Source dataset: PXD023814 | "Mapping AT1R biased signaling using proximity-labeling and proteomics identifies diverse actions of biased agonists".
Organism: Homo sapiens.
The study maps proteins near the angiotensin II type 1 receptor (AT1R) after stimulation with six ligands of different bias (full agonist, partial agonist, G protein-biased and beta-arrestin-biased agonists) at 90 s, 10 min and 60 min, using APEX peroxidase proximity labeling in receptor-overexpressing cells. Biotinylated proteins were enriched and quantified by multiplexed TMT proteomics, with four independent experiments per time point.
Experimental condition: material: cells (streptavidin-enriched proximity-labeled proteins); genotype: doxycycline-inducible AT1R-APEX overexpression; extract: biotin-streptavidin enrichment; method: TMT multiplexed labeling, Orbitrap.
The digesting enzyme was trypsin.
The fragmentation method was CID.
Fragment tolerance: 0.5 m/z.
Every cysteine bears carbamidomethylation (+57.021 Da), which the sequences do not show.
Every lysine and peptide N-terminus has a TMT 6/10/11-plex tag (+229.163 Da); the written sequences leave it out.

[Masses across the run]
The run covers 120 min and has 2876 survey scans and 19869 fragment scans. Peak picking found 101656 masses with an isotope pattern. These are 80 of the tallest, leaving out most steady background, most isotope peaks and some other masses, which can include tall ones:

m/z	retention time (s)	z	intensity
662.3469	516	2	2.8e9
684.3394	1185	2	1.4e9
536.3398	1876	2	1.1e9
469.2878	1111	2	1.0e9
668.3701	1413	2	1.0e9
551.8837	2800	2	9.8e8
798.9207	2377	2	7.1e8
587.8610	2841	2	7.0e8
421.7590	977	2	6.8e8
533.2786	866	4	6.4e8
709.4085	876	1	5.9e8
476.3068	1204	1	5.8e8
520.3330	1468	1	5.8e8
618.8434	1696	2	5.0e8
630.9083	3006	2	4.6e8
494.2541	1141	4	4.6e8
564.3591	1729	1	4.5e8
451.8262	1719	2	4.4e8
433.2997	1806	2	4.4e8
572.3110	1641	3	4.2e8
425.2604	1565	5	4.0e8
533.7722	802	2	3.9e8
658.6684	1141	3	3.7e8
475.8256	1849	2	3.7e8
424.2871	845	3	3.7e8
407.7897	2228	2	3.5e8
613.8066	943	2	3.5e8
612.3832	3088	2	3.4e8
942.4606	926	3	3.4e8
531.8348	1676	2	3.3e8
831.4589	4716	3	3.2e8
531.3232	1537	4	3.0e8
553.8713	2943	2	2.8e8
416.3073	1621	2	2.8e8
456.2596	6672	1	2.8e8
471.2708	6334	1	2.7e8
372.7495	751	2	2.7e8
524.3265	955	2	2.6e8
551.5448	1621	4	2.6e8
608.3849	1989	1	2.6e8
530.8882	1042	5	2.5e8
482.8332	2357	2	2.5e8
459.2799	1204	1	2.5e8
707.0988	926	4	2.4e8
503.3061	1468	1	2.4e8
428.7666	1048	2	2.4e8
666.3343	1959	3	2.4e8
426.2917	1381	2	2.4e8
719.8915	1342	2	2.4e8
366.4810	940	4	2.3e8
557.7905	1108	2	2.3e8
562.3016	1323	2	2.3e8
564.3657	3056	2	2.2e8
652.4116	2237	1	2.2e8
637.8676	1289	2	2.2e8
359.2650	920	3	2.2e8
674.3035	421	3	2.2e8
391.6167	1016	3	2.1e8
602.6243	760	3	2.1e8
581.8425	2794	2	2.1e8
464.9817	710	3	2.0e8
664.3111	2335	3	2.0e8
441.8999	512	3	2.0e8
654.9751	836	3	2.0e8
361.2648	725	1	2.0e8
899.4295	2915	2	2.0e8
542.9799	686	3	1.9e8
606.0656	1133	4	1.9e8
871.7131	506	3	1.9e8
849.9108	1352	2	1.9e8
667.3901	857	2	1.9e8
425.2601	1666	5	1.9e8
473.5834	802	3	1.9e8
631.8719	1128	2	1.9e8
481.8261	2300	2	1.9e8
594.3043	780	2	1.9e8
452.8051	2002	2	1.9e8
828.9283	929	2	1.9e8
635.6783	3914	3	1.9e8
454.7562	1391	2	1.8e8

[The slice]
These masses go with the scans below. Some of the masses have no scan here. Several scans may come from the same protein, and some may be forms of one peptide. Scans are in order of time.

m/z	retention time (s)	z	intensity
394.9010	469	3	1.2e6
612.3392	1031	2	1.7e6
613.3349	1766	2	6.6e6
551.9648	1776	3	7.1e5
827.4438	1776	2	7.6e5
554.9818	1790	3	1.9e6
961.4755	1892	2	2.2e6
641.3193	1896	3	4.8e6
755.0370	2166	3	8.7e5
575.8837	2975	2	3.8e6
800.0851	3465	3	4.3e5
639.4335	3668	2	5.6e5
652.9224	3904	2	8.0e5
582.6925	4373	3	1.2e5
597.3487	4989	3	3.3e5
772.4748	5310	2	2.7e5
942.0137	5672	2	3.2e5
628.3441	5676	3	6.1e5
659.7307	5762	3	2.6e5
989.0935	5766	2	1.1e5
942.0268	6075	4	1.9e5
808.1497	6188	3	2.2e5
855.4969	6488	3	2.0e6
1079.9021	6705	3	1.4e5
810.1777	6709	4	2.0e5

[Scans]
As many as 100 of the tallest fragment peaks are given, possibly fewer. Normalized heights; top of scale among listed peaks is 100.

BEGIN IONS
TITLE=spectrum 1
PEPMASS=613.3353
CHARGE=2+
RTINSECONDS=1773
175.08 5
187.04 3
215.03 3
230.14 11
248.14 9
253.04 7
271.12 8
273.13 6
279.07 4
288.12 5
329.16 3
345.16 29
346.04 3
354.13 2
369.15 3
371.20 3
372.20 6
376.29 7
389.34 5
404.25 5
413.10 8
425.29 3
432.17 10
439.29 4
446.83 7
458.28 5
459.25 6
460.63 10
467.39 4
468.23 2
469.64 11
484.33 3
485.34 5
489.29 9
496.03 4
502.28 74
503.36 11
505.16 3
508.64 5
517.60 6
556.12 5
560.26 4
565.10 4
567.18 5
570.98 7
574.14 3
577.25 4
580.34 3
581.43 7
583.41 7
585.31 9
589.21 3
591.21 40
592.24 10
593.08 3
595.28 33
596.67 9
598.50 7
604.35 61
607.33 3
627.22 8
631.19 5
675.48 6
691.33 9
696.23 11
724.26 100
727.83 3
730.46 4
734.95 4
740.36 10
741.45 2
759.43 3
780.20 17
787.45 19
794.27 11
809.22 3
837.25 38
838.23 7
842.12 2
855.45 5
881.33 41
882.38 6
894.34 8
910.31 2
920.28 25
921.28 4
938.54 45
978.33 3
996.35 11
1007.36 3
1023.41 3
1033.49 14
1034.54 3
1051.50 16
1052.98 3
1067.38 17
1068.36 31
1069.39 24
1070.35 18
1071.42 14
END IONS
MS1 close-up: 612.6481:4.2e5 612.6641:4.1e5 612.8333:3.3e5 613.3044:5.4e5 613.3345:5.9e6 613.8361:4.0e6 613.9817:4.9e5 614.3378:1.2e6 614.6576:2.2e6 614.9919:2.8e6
Rank 1: DSYELTLR (confidence 99%)
From: Protocadherin-7 (PCDH7, O60245)
Explained peaks:
724.26 b4
502.28 y4
604.35 p-18^2+
938.54 b6
881.33 y7
837.25 b5
595.28 b3
345.16 b1
1051.50 b7
1033.49 b7-18
503.36 y4 M+1
794.27 y6
432.17 b2
271.12 y2-17
838.23 b5 M+1
372.20 y3-17
882.38 y7 M+1
175.08 y1
567.18 a3
404.25 a2
288.12 y2
577.25 b3-18
484.33 y4-18
371.20 y3-18
1034.54 b7-18 M+1

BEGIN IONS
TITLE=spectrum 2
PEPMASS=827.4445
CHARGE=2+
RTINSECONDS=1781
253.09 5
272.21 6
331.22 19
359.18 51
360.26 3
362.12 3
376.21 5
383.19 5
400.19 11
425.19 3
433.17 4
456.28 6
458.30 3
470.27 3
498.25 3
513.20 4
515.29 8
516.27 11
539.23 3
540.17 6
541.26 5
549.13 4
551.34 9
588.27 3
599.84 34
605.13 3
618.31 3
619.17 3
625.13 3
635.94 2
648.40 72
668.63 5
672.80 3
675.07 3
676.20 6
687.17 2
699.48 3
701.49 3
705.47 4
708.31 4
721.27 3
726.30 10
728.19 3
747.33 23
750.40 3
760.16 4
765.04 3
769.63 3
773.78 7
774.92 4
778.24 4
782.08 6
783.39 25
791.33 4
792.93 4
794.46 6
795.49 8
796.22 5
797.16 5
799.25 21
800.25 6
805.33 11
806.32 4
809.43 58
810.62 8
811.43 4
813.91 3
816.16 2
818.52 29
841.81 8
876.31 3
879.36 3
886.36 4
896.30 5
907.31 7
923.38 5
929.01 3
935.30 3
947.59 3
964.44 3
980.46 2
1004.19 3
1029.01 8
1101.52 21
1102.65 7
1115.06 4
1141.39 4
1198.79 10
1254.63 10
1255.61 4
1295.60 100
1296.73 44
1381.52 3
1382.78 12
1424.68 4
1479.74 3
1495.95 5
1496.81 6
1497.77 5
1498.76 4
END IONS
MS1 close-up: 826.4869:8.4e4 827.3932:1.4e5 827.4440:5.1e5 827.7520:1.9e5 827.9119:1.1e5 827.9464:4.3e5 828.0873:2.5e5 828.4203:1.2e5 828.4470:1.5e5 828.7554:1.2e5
Rank 1: EPPPGAEAYIPQR (confidence 98%)
From: Phospholipid-transporting ATPase IH (ATP11A, P98196)
Explained peaks:
1295.60 y12
648.40 y12^2+
359.18 b1
1296.73 y12 M+1
599.84 y11^2+
818.52 p-18^2+
747.33 y6
1101.52 y10
331.22 a1
400.19 y3
1254.63 b10
551.34 y10^2+
1102.65 y10 M+1
456.28 b2
383.19 y3-17
1255.61 b10 M+1
513.20 y4
1479.74 b12
360.26 b1 M+1
750.40 a6

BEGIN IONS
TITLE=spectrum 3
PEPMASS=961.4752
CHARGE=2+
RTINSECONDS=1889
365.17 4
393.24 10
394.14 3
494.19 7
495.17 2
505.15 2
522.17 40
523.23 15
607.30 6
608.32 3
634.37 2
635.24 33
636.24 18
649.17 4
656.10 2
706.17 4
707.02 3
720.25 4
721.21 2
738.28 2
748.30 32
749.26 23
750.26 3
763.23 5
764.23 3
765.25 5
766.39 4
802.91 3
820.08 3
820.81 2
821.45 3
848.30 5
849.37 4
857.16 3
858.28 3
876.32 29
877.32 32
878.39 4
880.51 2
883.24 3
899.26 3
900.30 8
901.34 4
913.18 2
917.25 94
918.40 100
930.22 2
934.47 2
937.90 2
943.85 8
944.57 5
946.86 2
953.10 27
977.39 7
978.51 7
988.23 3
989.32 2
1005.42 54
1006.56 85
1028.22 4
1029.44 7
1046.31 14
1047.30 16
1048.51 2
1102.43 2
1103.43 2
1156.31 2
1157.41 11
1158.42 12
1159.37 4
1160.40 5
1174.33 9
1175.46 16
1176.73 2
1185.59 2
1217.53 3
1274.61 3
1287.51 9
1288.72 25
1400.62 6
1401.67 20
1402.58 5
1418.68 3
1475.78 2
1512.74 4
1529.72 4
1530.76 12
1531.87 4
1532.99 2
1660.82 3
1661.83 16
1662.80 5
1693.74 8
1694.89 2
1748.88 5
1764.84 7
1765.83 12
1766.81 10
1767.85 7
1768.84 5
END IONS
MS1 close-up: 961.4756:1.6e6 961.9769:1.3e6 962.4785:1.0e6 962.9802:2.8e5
Rank 1: YELLQEPGGGGSGGESR (confidence 99%)
From: Protocadherin-7 (PCDH7, O60245)
Explained peaks:
917.25 y11
1005.42 b6
522.17 b2
635.24 b3
748.30 b4
876.32 b5
636.24 b3 M+1
523.23 b2 M+1
1046.31 y12
1157.41 y13-17
393.24 b1
1287.51 y14
1174.33 y13
900.30 y11-17
494.19 a2
977.39 a6
607.30 a3
848.30 a5
763.23 y9
765.25 y16^2+
365.17 a1
901.34 y11-17 M+1
720.25 a4
706.17 y8
649.17 y7
1529.72 y16
858.28 b5-18
899.26 y11-18
1660.82 b15
394.14 b1 M+1
1156.31 y13-18
505.15 y5

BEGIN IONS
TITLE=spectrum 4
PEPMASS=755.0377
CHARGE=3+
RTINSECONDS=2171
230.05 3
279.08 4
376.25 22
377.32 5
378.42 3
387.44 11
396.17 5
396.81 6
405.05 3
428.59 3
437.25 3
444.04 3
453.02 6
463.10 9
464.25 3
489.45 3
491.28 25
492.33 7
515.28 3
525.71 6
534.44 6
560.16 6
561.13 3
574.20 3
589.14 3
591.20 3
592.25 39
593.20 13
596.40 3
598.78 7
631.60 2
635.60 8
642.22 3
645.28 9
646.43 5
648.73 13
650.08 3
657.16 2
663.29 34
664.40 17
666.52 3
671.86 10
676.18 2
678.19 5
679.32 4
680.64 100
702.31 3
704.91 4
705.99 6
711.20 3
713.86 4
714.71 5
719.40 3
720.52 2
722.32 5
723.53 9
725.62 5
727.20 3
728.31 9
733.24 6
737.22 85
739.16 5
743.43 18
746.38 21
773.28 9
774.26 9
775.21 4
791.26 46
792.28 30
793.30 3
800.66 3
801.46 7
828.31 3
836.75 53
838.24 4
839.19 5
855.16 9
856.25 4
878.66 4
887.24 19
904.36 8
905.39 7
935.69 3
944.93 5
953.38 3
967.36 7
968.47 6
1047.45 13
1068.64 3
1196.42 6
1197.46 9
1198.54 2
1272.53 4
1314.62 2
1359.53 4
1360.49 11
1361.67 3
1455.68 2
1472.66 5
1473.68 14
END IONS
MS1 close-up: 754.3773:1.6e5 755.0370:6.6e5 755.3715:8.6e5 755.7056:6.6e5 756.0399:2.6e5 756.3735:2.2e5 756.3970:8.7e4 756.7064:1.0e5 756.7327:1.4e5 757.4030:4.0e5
Rank 1: VADYCEN[+0.9840]NYIQATDK (confidence 65%) or VADYCENN[+0.9840]YIQATDK (confidence 35%)
The site of the modification is ambiguous.
From: Abl interactor 1 (ABI1, Q8IZP0)
Explained peaks (top candidate):
680.64 b9^2+
737.22 b10^2+
836.75 b12^2+
791.26 y5
592.25 y3
663.29 y4
792.28 y5 M+1
491.28 y2
376.25 y1
887.24 b13^2+ or y6-17
664.40 y4 M+1
648.73 y9^2+
593.20 y3 M+1
645.28 y4-18
773.28 y5-18
728.31 b10-18^2+ or b10-17^2+
904.36 y6
967.36 b6
492.33 y2 M+1
534.44 y7^2+
1196.42 b8
1472.66 b10
377.32 y1 M+1
646.43 y4-18 M+1
678.19 b4
838.24 b5
1359.53 b9
591.20 y8^2+
515.28 b3

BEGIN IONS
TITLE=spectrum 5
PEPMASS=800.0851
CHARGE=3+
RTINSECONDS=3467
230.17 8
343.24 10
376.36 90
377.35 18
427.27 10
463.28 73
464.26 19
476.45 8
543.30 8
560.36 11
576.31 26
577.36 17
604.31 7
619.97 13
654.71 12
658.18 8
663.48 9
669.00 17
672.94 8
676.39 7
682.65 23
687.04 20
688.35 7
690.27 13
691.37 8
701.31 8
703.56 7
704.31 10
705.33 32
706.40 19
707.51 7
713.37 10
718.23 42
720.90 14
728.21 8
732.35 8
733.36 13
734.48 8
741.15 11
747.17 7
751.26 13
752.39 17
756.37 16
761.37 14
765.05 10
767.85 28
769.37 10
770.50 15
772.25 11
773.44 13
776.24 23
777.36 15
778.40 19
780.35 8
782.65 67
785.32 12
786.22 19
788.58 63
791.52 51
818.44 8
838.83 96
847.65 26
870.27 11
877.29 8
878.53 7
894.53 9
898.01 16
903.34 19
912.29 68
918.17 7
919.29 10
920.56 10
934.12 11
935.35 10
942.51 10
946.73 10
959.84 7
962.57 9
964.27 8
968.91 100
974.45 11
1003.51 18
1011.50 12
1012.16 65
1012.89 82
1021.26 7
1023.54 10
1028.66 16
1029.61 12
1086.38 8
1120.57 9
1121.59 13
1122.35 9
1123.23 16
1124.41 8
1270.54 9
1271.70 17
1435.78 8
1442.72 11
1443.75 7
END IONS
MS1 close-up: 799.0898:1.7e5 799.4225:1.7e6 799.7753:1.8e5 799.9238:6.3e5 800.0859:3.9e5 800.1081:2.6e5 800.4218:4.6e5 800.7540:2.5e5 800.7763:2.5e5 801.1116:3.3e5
Rank 1: ITVFDENADEASTAELSK (confidence 99%)
From: Mitotic checkpoint serine/threonine-protein kinase BUB1 beta (BUB1B, O60566)
Explained peaks:
968.91 b16^2+
376.36 y1
463.28 y2
912.29 b15^2+
1012.16 b17^2+
718.23 b11^2+
705.33 y4
576.31 y3
847.65 b14^2+
464.26 y2 M+1
706.40 y4 M+1
377.35 y1 M+1
752.39 b12-18^2+
1028.66 y17^2+
761.37 b12^2+
343.24 b1
543.30 b3
688.35 y4-17

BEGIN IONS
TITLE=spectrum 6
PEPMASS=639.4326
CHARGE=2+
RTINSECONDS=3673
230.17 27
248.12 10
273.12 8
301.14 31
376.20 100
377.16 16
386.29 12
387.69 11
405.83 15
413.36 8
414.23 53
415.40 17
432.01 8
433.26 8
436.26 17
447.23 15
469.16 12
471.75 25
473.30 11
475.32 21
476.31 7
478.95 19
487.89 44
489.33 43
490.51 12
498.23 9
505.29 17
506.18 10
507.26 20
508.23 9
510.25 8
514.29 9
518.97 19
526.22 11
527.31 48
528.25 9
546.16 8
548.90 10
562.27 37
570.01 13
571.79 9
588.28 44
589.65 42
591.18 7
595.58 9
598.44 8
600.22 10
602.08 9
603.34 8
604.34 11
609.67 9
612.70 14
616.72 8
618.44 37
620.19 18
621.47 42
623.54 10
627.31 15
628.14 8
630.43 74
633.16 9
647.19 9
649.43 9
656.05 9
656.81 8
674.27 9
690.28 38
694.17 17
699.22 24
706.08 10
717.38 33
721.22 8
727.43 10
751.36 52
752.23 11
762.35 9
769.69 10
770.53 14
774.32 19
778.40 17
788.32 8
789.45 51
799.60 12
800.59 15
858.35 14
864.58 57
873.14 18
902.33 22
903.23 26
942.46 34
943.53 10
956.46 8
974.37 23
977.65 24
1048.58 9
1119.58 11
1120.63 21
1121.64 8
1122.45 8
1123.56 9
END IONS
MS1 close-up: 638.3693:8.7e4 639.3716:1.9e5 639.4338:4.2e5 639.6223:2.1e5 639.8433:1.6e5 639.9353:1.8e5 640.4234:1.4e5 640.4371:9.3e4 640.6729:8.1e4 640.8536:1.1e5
Rank 1: AIIYVIK (confidence 99%)
From: Abl interactor 1 (ABI1, Q8IZP0) (or a close relative)
Explained peaks:
376.20 y1
630.43 p-18^2+
864.58 y5
414.23 b2
751.36 y4
789.45 b5
527.31 b3
588.28 y3
489.33 y2
690.28 b4
301.14 b1
977.65 y6
415.40 b2 M+1
377.16 y1 M+1
490.51 y2 M+1
386.29 a2
752.23 y4 M+1
528.25 b3 M+1
273.12 a1

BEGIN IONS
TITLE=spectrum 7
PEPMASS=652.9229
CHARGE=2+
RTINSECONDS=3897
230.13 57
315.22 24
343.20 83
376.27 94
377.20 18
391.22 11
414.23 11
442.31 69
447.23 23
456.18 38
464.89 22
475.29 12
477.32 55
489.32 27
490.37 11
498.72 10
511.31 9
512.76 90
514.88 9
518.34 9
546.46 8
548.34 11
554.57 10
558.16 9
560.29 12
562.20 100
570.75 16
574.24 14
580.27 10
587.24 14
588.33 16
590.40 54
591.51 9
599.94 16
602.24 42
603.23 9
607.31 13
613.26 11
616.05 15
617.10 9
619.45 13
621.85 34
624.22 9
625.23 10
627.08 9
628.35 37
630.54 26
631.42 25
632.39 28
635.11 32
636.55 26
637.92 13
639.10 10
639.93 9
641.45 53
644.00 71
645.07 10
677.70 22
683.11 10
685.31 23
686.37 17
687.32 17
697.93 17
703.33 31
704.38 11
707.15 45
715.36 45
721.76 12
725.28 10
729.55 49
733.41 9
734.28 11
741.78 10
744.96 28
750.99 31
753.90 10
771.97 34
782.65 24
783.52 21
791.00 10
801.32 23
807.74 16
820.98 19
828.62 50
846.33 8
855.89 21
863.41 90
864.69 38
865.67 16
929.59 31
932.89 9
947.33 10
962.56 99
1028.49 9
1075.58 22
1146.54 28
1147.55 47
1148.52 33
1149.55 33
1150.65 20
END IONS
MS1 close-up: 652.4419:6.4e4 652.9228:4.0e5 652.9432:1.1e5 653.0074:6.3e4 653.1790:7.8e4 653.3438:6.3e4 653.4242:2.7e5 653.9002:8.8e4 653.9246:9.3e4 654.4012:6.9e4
Rank 1: LVCLLTK (confidence 99%)
From: Protein TANC1 (TANC1, Q9C0D5)
Explained peaks:
962.56 y6
376.27 y1
863.41 y5
343.20 b1
644.00 p-18^2+
442.31 b2
477.32 y2
590.40 y3
828.62 b5
715.36 b4
602.24 b3
929.59 b6
703.33 y4
315.22 a1
377.20 y1 M+1
574.24 a3
704.38 y4 M+1
414.23 a2
603.23 b3 M+1
591.51 y3 M+1

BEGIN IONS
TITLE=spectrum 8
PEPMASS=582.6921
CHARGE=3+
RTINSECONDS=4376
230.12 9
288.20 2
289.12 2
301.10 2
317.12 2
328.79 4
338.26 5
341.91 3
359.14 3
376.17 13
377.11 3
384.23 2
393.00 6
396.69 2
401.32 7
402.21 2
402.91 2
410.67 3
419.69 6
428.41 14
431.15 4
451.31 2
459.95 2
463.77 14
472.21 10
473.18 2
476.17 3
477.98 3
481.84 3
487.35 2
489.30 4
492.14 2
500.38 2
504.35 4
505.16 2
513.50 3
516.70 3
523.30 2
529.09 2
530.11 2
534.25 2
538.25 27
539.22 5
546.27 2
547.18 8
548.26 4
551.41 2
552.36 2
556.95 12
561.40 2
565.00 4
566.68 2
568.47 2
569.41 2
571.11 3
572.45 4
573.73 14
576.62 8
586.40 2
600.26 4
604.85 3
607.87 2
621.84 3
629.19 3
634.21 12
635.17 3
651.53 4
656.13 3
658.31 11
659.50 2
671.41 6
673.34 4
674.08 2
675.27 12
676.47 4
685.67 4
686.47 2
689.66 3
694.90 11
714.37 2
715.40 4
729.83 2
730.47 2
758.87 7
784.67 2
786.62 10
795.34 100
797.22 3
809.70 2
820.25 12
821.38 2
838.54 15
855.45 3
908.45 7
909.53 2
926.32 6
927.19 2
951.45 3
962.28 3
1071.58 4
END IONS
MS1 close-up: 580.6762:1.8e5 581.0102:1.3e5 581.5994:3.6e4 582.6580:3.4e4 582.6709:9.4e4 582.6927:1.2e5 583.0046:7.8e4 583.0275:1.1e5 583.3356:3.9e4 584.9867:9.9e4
Rank 1: ELLPLIYHHLLR (confidence 99%)
From: Treacle protein (TCOF1, Q13428)
Explained peaks:
795.34 b5
538.25 y4
838.54 y6
675.27 y5
658.31 y5-17
694.90 y11^2+
786.62 b11^2+
472.21 b2
908.45 b6
401.32 y3
539.22 y4 M+1
1071.58 b7
951.45 y7
359.14 b1
473.18 b2 M+1
659.50 y5-17 M+1
288.20 y2
402.21 y3 M+1
909.53 b6 M+1

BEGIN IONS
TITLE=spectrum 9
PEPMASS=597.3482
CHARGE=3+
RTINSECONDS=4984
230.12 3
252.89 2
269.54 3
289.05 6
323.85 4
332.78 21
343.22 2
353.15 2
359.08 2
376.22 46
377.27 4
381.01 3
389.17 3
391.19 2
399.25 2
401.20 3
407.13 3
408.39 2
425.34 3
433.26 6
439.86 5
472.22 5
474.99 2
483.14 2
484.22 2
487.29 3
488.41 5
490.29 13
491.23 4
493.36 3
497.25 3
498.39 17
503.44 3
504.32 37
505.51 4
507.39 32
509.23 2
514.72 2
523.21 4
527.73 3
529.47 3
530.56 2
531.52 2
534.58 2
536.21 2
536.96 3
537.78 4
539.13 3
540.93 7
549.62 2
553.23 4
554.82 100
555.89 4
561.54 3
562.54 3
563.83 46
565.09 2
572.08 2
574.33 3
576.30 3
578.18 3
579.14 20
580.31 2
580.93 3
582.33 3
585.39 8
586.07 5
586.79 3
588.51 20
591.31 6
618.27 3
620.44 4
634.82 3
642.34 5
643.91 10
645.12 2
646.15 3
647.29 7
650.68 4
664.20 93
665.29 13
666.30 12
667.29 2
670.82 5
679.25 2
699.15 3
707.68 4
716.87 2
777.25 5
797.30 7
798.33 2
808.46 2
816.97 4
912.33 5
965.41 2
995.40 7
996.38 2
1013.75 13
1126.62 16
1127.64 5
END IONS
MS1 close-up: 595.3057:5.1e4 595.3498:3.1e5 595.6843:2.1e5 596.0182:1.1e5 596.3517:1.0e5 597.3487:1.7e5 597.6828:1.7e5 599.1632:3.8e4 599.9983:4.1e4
Rank 1: LPLLMDTICQK (confidence 99%)
From: Rho guanine nucleotide exchange factor 26 (ARHGEF26, Q96DR7)
Explained peaks:
554.82 b8-18^2+
664.20 y3
563.83 b8^2+
376.22 y1
504.32 y2
507.39 b7^2+
332.78 y3^2+
498.39 b7-18^2+
1126.62 b8
1013.75 b7
665.29 y3 M+1
643.91 b9^2+
797.30 b5
912.33 b6
777.25 y4
1127.64 b8 M+1
553.23 b3
377.27 y1 M+1
505.51 y2 M+1
798.33 b5 M+1
343.22 b1

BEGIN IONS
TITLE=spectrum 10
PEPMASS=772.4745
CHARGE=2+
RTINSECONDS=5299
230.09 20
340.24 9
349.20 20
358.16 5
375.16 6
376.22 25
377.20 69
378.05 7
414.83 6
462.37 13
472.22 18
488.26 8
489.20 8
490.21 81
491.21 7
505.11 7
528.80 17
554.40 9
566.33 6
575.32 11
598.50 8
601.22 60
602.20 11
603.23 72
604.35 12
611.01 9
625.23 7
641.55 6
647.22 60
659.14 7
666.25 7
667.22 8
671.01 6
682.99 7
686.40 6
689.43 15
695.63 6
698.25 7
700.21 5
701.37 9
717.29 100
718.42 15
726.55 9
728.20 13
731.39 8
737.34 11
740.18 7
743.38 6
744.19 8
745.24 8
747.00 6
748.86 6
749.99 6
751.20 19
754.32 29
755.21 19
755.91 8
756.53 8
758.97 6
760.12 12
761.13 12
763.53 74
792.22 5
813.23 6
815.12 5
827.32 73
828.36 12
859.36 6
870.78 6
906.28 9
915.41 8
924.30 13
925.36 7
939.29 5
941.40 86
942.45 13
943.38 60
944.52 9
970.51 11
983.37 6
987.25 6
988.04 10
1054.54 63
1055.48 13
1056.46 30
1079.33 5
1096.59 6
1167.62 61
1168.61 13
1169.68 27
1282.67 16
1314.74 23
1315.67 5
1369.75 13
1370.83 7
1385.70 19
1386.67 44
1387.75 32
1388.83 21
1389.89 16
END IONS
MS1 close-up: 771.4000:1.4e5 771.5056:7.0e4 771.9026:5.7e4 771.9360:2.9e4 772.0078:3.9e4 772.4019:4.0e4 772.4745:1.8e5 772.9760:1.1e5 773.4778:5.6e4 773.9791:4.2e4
Rank 1: FLINPELIISR (confidence 99%)
From: Poly(ADP-ribose) glycohydrolase (PARG, Q86W56)
Explained peaks:
717.29 b4
941.40 y8
490.21 b2
763.53 p-18^2+
827.32 y7
603.23 b3
377.20 b1
1054.54 y9
1167.62 y10
601.22 y5
943.38 b6
1056.46 b7
1169.68 b8
349.20 a1
472.22 b2-18
1282.67 b9
718.42 b4 M+1
1369.75 b10
1168.61 y10 M+1
942.45 y8 M+1
1055.48 y9 M+1
604.35 b3 M+1
828.36 y7 M+1
575.32 a3
602.20 y5 M+1
944.52 b6 M+1
488.26 y4
915.41 a6
378.05 b1 M+1
491.21 b2 M+1
1370.83 b10 M+1
375.16 y3
358.16 y3-17
700.21 b4-17

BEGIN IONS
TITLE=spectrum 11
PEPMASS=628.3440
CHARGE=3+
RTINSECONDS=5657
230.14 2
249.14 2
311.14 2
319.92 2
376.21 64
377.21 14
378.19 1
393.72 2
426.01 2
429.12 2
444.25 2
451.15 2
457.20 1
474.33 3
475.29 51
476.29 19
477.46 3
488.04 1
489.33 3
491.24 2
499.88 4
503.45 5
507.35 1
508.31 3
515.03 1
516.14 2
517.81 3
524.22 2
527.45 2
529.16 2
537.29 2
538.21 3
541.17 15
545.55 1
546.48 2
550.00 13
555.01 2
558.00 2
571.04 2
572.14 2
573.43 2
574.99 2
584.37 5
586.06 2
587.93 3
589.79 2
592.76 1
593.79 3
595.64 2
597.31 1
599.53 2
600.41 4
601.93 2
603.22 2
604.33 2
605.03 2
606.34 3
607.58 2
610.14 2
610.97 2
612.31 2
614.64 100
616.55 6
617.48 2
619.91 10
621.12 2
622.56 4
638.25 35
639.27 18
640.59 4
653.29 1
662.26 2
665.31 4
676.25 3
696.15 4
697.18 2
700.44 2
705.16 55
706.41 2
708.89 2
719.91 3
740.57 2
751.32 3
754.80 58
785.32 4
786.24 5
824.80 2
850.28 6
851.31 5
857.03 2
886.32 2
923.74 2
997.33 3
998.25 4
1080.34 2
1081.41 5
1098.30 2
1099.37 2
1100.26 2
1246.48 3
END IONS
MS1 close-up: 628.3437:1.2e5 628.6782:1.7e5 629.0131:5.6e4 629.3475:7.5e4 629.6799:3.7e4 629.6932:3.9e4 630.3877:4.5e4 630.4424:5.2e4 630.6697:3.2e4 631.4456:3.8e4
Rank 1: FMQDVFTFYVK (confidence 99%)
From: Protocadherin-7 (PCDH7, O60245)
Explained peaks:
614.64 b8-18^2+
376.21 y1
754.80 b10^2+
705.16 b9^2+
475.29 y2
638.25 y3
476.29 y2 M+1
639.27 y3 M+1
541.17 b7-18^2+ or b7-17^2+
550.00 b7^2+
850.28 b5
785.32 y4
997.33 b6
751.32 b4

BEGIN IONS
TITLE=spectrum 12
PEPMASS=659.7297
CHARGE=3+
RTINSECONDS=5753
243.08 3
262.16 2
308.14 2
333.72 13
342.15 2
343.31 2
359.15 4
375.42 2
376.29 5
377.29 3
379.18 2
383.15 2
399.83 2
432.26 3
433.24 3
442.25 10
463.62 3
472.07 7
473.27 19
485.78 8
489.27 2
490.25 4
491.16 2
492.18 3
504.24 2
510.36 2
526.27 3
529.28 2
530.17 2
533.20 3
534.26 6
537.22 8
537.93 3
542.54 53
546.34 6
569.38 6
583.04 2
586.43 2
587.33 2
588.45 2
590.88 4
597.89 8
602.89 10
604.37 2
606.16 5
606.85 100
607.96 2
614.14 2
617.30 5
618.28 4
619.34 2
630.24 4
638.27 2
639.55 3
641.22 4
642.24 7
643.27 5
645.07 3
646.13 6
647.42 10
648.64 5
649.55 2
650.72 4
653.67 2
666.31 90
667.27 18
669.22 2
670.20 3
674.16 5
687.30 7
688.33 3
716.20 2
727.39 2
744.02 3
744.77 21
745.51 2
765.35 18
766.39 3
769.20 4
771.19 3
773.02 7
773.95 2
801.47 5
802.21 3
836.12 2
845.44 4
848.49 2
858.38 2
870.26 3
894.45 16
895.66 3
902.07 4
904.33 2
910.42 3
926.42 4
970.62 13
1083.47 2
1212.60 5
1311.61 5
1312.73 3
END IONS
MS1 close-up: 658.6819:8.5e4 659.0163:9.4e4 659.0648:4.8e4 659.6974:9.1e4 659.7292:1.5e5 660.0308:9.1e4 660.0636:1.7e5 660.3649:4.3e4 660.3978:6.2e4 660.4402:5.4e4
Rank 1: LVTSGPWLEVPPIALR (confidence 99%)
From: Tectonin beta-propeller repeat-containing protein 1 (TECPR1, Q7Z6L1)
Explained peaks:
606.85 b9^2+
666.31 y6
542.54 b8^2+
744.77 b12-18^2+ or b12-17^2+
667.27 y6 M+1
765.35 y7
894.45 y8
970.62 b7
333.72 y6^2+
647.42 b10-18^2+
442.25 b2
485.78 b7^2+
687.30 b5
569.38 y5
1311.61 b10
1212.60 b9
630.24 b4
359.15 y3
845.44 b14^2+
902.07 b15^2+
1312.73 b10 M+1
688.33 b5 M+1
343.31 b1

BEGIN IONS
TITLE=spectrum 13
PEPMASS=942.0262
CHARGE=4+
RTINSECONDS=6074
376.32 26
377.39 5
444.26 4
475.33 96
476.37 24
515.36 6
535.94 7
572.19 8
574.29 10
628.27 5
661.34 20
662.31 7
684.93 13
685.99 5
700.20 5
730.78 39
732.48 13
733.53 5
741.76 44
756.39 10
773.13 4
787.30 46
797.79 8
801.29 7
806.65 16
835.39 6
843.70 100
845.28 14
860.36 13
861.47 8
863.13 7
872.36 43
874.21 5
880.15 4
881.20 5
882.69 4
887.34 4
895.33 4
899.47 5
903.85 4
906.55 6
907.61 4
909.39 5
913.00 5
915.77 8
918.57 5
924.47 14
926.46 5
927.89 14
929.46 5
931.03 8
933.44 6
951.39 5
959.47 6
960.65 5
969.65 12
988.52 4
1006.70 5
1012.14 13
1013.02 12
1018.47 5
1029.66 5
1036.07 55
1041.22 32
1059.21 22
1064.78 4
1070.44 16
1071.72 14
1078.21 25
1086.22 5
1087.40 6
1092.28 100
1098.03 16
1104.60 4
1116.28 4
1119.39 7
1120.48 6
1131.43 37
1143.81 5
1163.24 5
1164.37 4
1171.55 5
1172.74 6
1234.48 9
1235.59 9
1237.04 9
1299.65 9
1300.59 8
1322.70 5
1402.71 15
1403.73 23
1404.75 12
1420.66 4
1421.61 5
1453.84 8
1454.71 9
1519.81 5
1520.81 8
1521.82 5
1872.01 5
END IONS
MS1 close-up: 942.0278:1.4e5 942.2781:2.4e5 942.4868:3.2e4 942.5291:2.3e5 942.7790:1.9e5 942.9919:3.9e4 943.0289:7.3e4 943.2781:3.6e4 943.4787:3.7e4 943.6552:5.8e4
Rank 1: TLALQSNITQCLLGQPWPLNEAQVQASVVK (confidence 99%)
From: Treacle protein (TCOF1, Q13428)
Explained peaks:
843.70 b6 or b13^2+
475.33 y2
376.32 y1
476.37 y2 M+1
1403.73 b23^2+
661.34 y4
806.65 y13^2+
732.48 y5
1012.14 y16^2+
860.36 y6
574.29 y3
756.39 b5
1299.65 b10
1300.59 b10 M+1
861.47 y6 M+1
662.31 y4 M+1
515.36 b3
959.47 y7
628.27 b4
377.39 y1 M+1
1171.55 b9
733.53 y5 M+1
444.26 b2

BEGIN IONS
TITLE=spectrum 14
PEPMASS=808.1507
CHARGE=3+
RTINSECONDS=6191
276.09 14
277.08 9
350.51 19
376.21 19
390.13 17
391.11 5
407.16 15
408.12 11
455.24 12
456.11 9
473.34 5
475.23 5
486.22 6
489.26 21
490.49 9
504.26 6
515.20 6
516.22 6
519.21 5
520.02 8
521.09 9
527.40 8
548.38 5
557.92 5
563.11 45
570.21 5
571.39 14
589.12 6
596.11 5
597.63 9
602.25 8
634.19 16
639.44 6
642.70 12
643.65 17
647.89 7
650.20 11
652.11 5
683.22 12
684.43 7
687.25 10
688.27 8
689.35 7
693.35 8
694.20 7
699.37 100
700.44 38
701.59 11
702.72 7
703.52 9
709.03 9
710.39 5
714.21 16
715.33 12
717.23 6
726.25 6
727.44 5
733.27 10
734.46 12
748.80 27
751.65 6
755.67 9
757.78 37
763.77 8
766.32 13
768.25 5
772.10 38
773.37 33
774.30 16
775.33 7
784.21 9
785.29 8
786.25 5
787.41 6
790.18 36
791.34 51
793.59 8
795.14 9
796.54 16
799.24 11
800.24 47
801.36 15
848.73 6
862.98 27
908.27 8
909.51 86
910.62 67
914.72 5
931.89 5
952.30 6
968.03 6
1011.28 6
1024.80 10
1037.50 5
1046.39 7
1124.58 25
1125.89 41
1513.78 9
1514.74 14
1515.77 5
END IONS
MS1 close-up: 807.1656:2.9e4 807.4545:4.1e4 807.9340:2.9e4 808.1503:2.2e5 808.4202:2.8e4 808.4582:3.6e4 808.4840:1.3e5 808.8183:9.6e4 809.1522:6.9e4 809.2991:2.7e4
Rank 1: IALCLPNICTQPIPLLK (confidence 99%)
From: Poly(ADP-ribose) glycohydrolase (PARG, Q86W56)
Explained peaks:
699.37 y4
909.51 y6
563.11 b8^2+
700.44 y4 M+1
757.78 b11^2+
1124.58 b8
489.26 y2
376.21 y1
455.24 y6^2+
642.70 b9^2+
650.20 y9^2+
687.25 b4
1513.78 b11
602.25 y3
693.35 b10^2+
527.40 b3
1037.50 y7
519.21 y7^2+

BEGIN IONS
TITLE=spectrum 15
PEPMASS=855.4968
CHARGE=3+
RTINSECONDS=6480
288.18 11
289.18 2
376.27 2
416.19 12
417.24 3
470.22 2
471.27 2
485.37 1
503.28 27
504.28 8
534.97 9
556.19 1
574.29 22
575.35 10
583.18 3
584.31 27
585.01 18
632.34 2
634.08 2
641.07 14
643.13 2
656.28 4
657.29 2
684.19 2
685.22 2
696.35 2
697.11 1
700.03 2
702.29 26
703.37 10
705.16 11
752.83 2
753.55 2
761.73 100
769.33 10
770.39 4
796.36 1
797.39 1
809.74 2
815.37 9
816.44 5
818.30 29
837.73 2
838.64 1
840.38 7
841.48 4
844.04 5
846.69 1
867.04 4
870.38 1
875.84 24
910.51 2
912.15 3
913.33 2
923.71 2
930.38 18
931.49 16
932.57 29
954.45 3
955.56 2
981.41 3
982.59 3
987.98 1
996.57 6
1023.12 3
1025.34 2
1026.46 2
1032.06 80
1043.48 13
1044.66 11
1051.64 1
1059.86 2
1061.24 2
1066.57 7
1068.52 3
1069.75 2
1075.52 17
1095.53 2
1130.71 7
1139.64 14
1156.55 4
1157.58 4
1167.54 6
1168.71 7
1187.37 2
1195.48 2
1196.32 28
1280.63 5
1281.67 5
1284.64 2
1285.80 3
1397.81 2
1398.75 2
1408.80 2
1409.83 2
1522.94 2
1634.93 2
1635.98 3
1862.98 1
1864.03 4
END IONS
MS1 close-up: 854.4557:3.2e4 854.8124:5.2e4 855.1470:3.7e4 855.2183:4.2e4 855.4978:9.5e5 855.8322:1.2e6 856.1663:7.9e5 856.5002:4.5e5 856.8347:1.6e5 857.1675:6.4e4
Rank 1: QINALANNVLQLLDIQASQLR (confidence 99%)
From: Abl interactor 1 (ABI1, Q8IZP0)
Explained peaks:
761.73 b12^2+
1032.06 b17^2+
818.30 b13^2+
584.31 b9^2+
503.28 y4
702.29 y6
875.84 b14^2+
574.29 y5
930.38 y8
1075.52 b18^2+
641.07 b10^2+
1043.48 y9
416.19 y3
288.18 y2
705.16 b11^2+
703.37 y6 M+1
769.33 b5
575.35 y5 M+1
534.97 b8^2+
815.37 y7
504.28 y4 M+1
840.38 b6
1167.54 b9
816.44 y7 M+1
1280.63 b10
770.39 b5 M+1
841.48 b6 M+1
656.28 b4
1156.55 y10
417.24 y3 M+1
954.45 b7
1068.52 b8
1284.64 y11
471.27 b2
685.22 y6-17
1634.93 b13
955.56 b7 M+1
657.29 b4 M+1
1862.98 b15

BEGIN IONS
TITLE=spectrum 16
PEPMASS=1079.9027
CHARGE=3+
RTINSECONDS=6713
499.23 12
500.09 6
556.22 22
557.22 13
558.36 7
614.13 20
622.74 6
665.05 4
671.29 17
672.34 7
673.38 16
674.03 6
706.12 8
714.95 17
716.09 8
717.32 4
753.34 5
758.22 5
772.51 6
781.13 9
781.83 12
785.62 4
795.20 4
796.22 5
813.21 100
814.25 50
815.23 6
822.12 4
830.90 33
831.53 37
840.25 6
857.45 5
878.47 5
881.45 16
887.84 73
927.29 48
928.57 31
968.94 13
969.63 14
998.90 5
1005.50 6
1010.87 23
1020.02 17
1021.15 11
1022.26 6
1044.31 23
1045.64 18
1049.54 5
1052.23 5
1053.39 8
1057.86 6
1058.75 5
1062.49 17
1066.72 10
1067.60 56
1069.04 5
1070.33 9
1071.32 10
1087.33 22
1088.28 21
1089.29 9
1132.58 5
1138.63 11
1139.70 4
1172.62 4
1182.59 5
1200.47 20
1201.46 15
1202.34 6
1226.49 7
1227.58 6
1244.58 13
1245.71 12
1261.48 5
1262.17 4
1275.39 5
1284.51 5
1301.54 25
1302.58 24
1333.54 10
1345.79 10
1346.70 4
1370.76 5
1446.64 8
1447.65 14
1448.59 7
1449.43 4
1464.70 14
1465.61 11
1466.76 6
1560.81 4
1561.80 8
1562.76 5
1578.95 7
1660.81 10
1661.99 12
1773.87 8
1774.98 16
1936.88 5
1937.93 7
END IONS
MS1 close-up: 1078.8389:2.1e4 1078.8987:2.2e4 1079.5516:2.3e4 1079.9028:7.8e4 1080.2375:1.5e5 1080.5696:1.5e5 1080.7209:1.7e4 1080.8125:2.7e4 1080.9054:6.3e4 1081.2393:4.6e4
Rank 1: TILNPIYSITTDVLYTICNPCGPVQR (confidence 99%)
From: Heterogeneous nuclear ribonucleoprotein L (HNRNPL, P14866)
Explained peaks:
813.21 y7
887.84 b14^2+
1067.60 b17-18^2+ or b17-17^2+
814.25 y7 M+1
927.29 y8
830.90 b13^2+
1301.54 y11
1302.58 y11 M+1
1087.33 y9
556.22 y5
1200.47 y10
671.29 b4
1020.02 b16^2+
881.45 b6
673.38 b10^2+
1201.46 y10 M+1
1244.58 b9
968.94 b15^2+
1661.99 b13 M+1
499.23 y4
1245.71 b9 M+1
1660.81 b13
1345.79 b10
1070.33 y9-17
1446.64 b11
1773.87 b14
1561.80 b12
1937.93 b15 M+1
672.34 b4 M+1
878.47 b14-18^2+
796.22 y7-17
1936.88 b15
1562.76 b12 M+1
1261.48 b20^2+
1346.70 b10 M+1

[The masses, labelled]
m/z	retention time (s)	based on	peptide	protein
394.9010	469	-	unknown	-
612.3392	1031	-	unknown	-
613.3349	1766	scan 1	DSYELTLR	PCDH7
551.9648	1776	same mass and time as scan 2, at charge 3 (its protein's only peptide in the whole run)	EPPPGAEAYIPQR	ATP11A (rests on one peptide)
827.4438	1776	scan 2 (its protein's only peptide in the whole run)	EPPPGAEAYIPQR	ATP11A (rests on one peptide)
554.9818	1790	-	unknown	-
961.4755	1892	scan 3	YELLQEPGGGGSGGESR	PCDH7
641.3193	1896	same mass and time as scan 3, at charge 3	YELLQEPGGGGSGGESR	PCDH7
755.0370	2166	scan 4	VADYCEN[+0.9840]NYIQATDK (site uncertain)	ABI1
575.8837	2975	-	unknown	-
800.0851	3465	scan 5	ITVFDENADEASTAELSK	BUB1B
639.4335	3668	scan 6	AIIYVIK	ABI1 (or a close relative)
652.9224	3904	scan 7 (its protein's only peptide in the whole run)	LVCLLTK	TANC1 (rests on one peptide)
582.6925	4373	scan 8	ELLPLIYHHLLR	TCOF1
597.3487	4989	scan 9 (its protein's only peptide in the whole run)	LPLLMDTICQK	ARHGEF26 (rests on one peptide)
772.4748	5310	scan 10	FLINPELIISR	PARG
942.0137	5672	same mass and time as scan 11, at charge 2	FMQDVFTFYVK	PCDH7
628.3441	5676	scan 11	FMQDVFTFYVK	PCDH7
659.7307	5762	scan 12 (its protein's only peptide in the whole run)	LVTSGPWLEVPPIALR	TECPR1 (rests on one peptide)
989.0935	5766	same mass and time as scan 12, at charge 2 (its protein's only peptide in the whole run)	LVTSGPWLEVPPIALR	TECPR1 (rests on one peptide)
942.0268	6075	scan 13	TLALQSNITQCLLGQPWPLNEAQVQASVVK	TCOF1
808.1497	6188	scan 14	IALCLPNICTQPIPLLK	PARG
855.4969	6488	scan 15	QINALANNVLQLLDIQASQLR	ABI1
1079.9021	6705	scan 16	TILNPIYSITTDVLYTICNPCGPVQR	HNRNPL
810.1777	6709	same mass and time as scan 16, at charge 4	TILNPIYSITTDVLYTICNPCGPVQR	HNRNPL

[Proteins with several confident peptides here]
- Scans 1, 3 and 11: 3 peptides of Protocadherin-7 (PCDH7, O60245). These scans cover residues 180-196, 272-279 and 639-649 of its 1069 residues.
- Scans 4, 6 and 15: 3 peptides of Abl interactor 1 (ABI1, Q8IZP0). These scans cover residues 29-43, 64-84 and 471-477 of its 508 residues. 1 of the peptides could also come from a close relative.
- Scans 8 and 13: 2 peptides of Treacle protein (TCOF1, Q13428). These scans cover residues 9-20 and 1288-1317 of its 1488 residues.
- Scans 10 and 14: 2 peptides of Poly(ADP-ribose) glycohydrolase (PARG, Q86W56). These scans cover residues 600-616 and 759-769 of its 976 residues.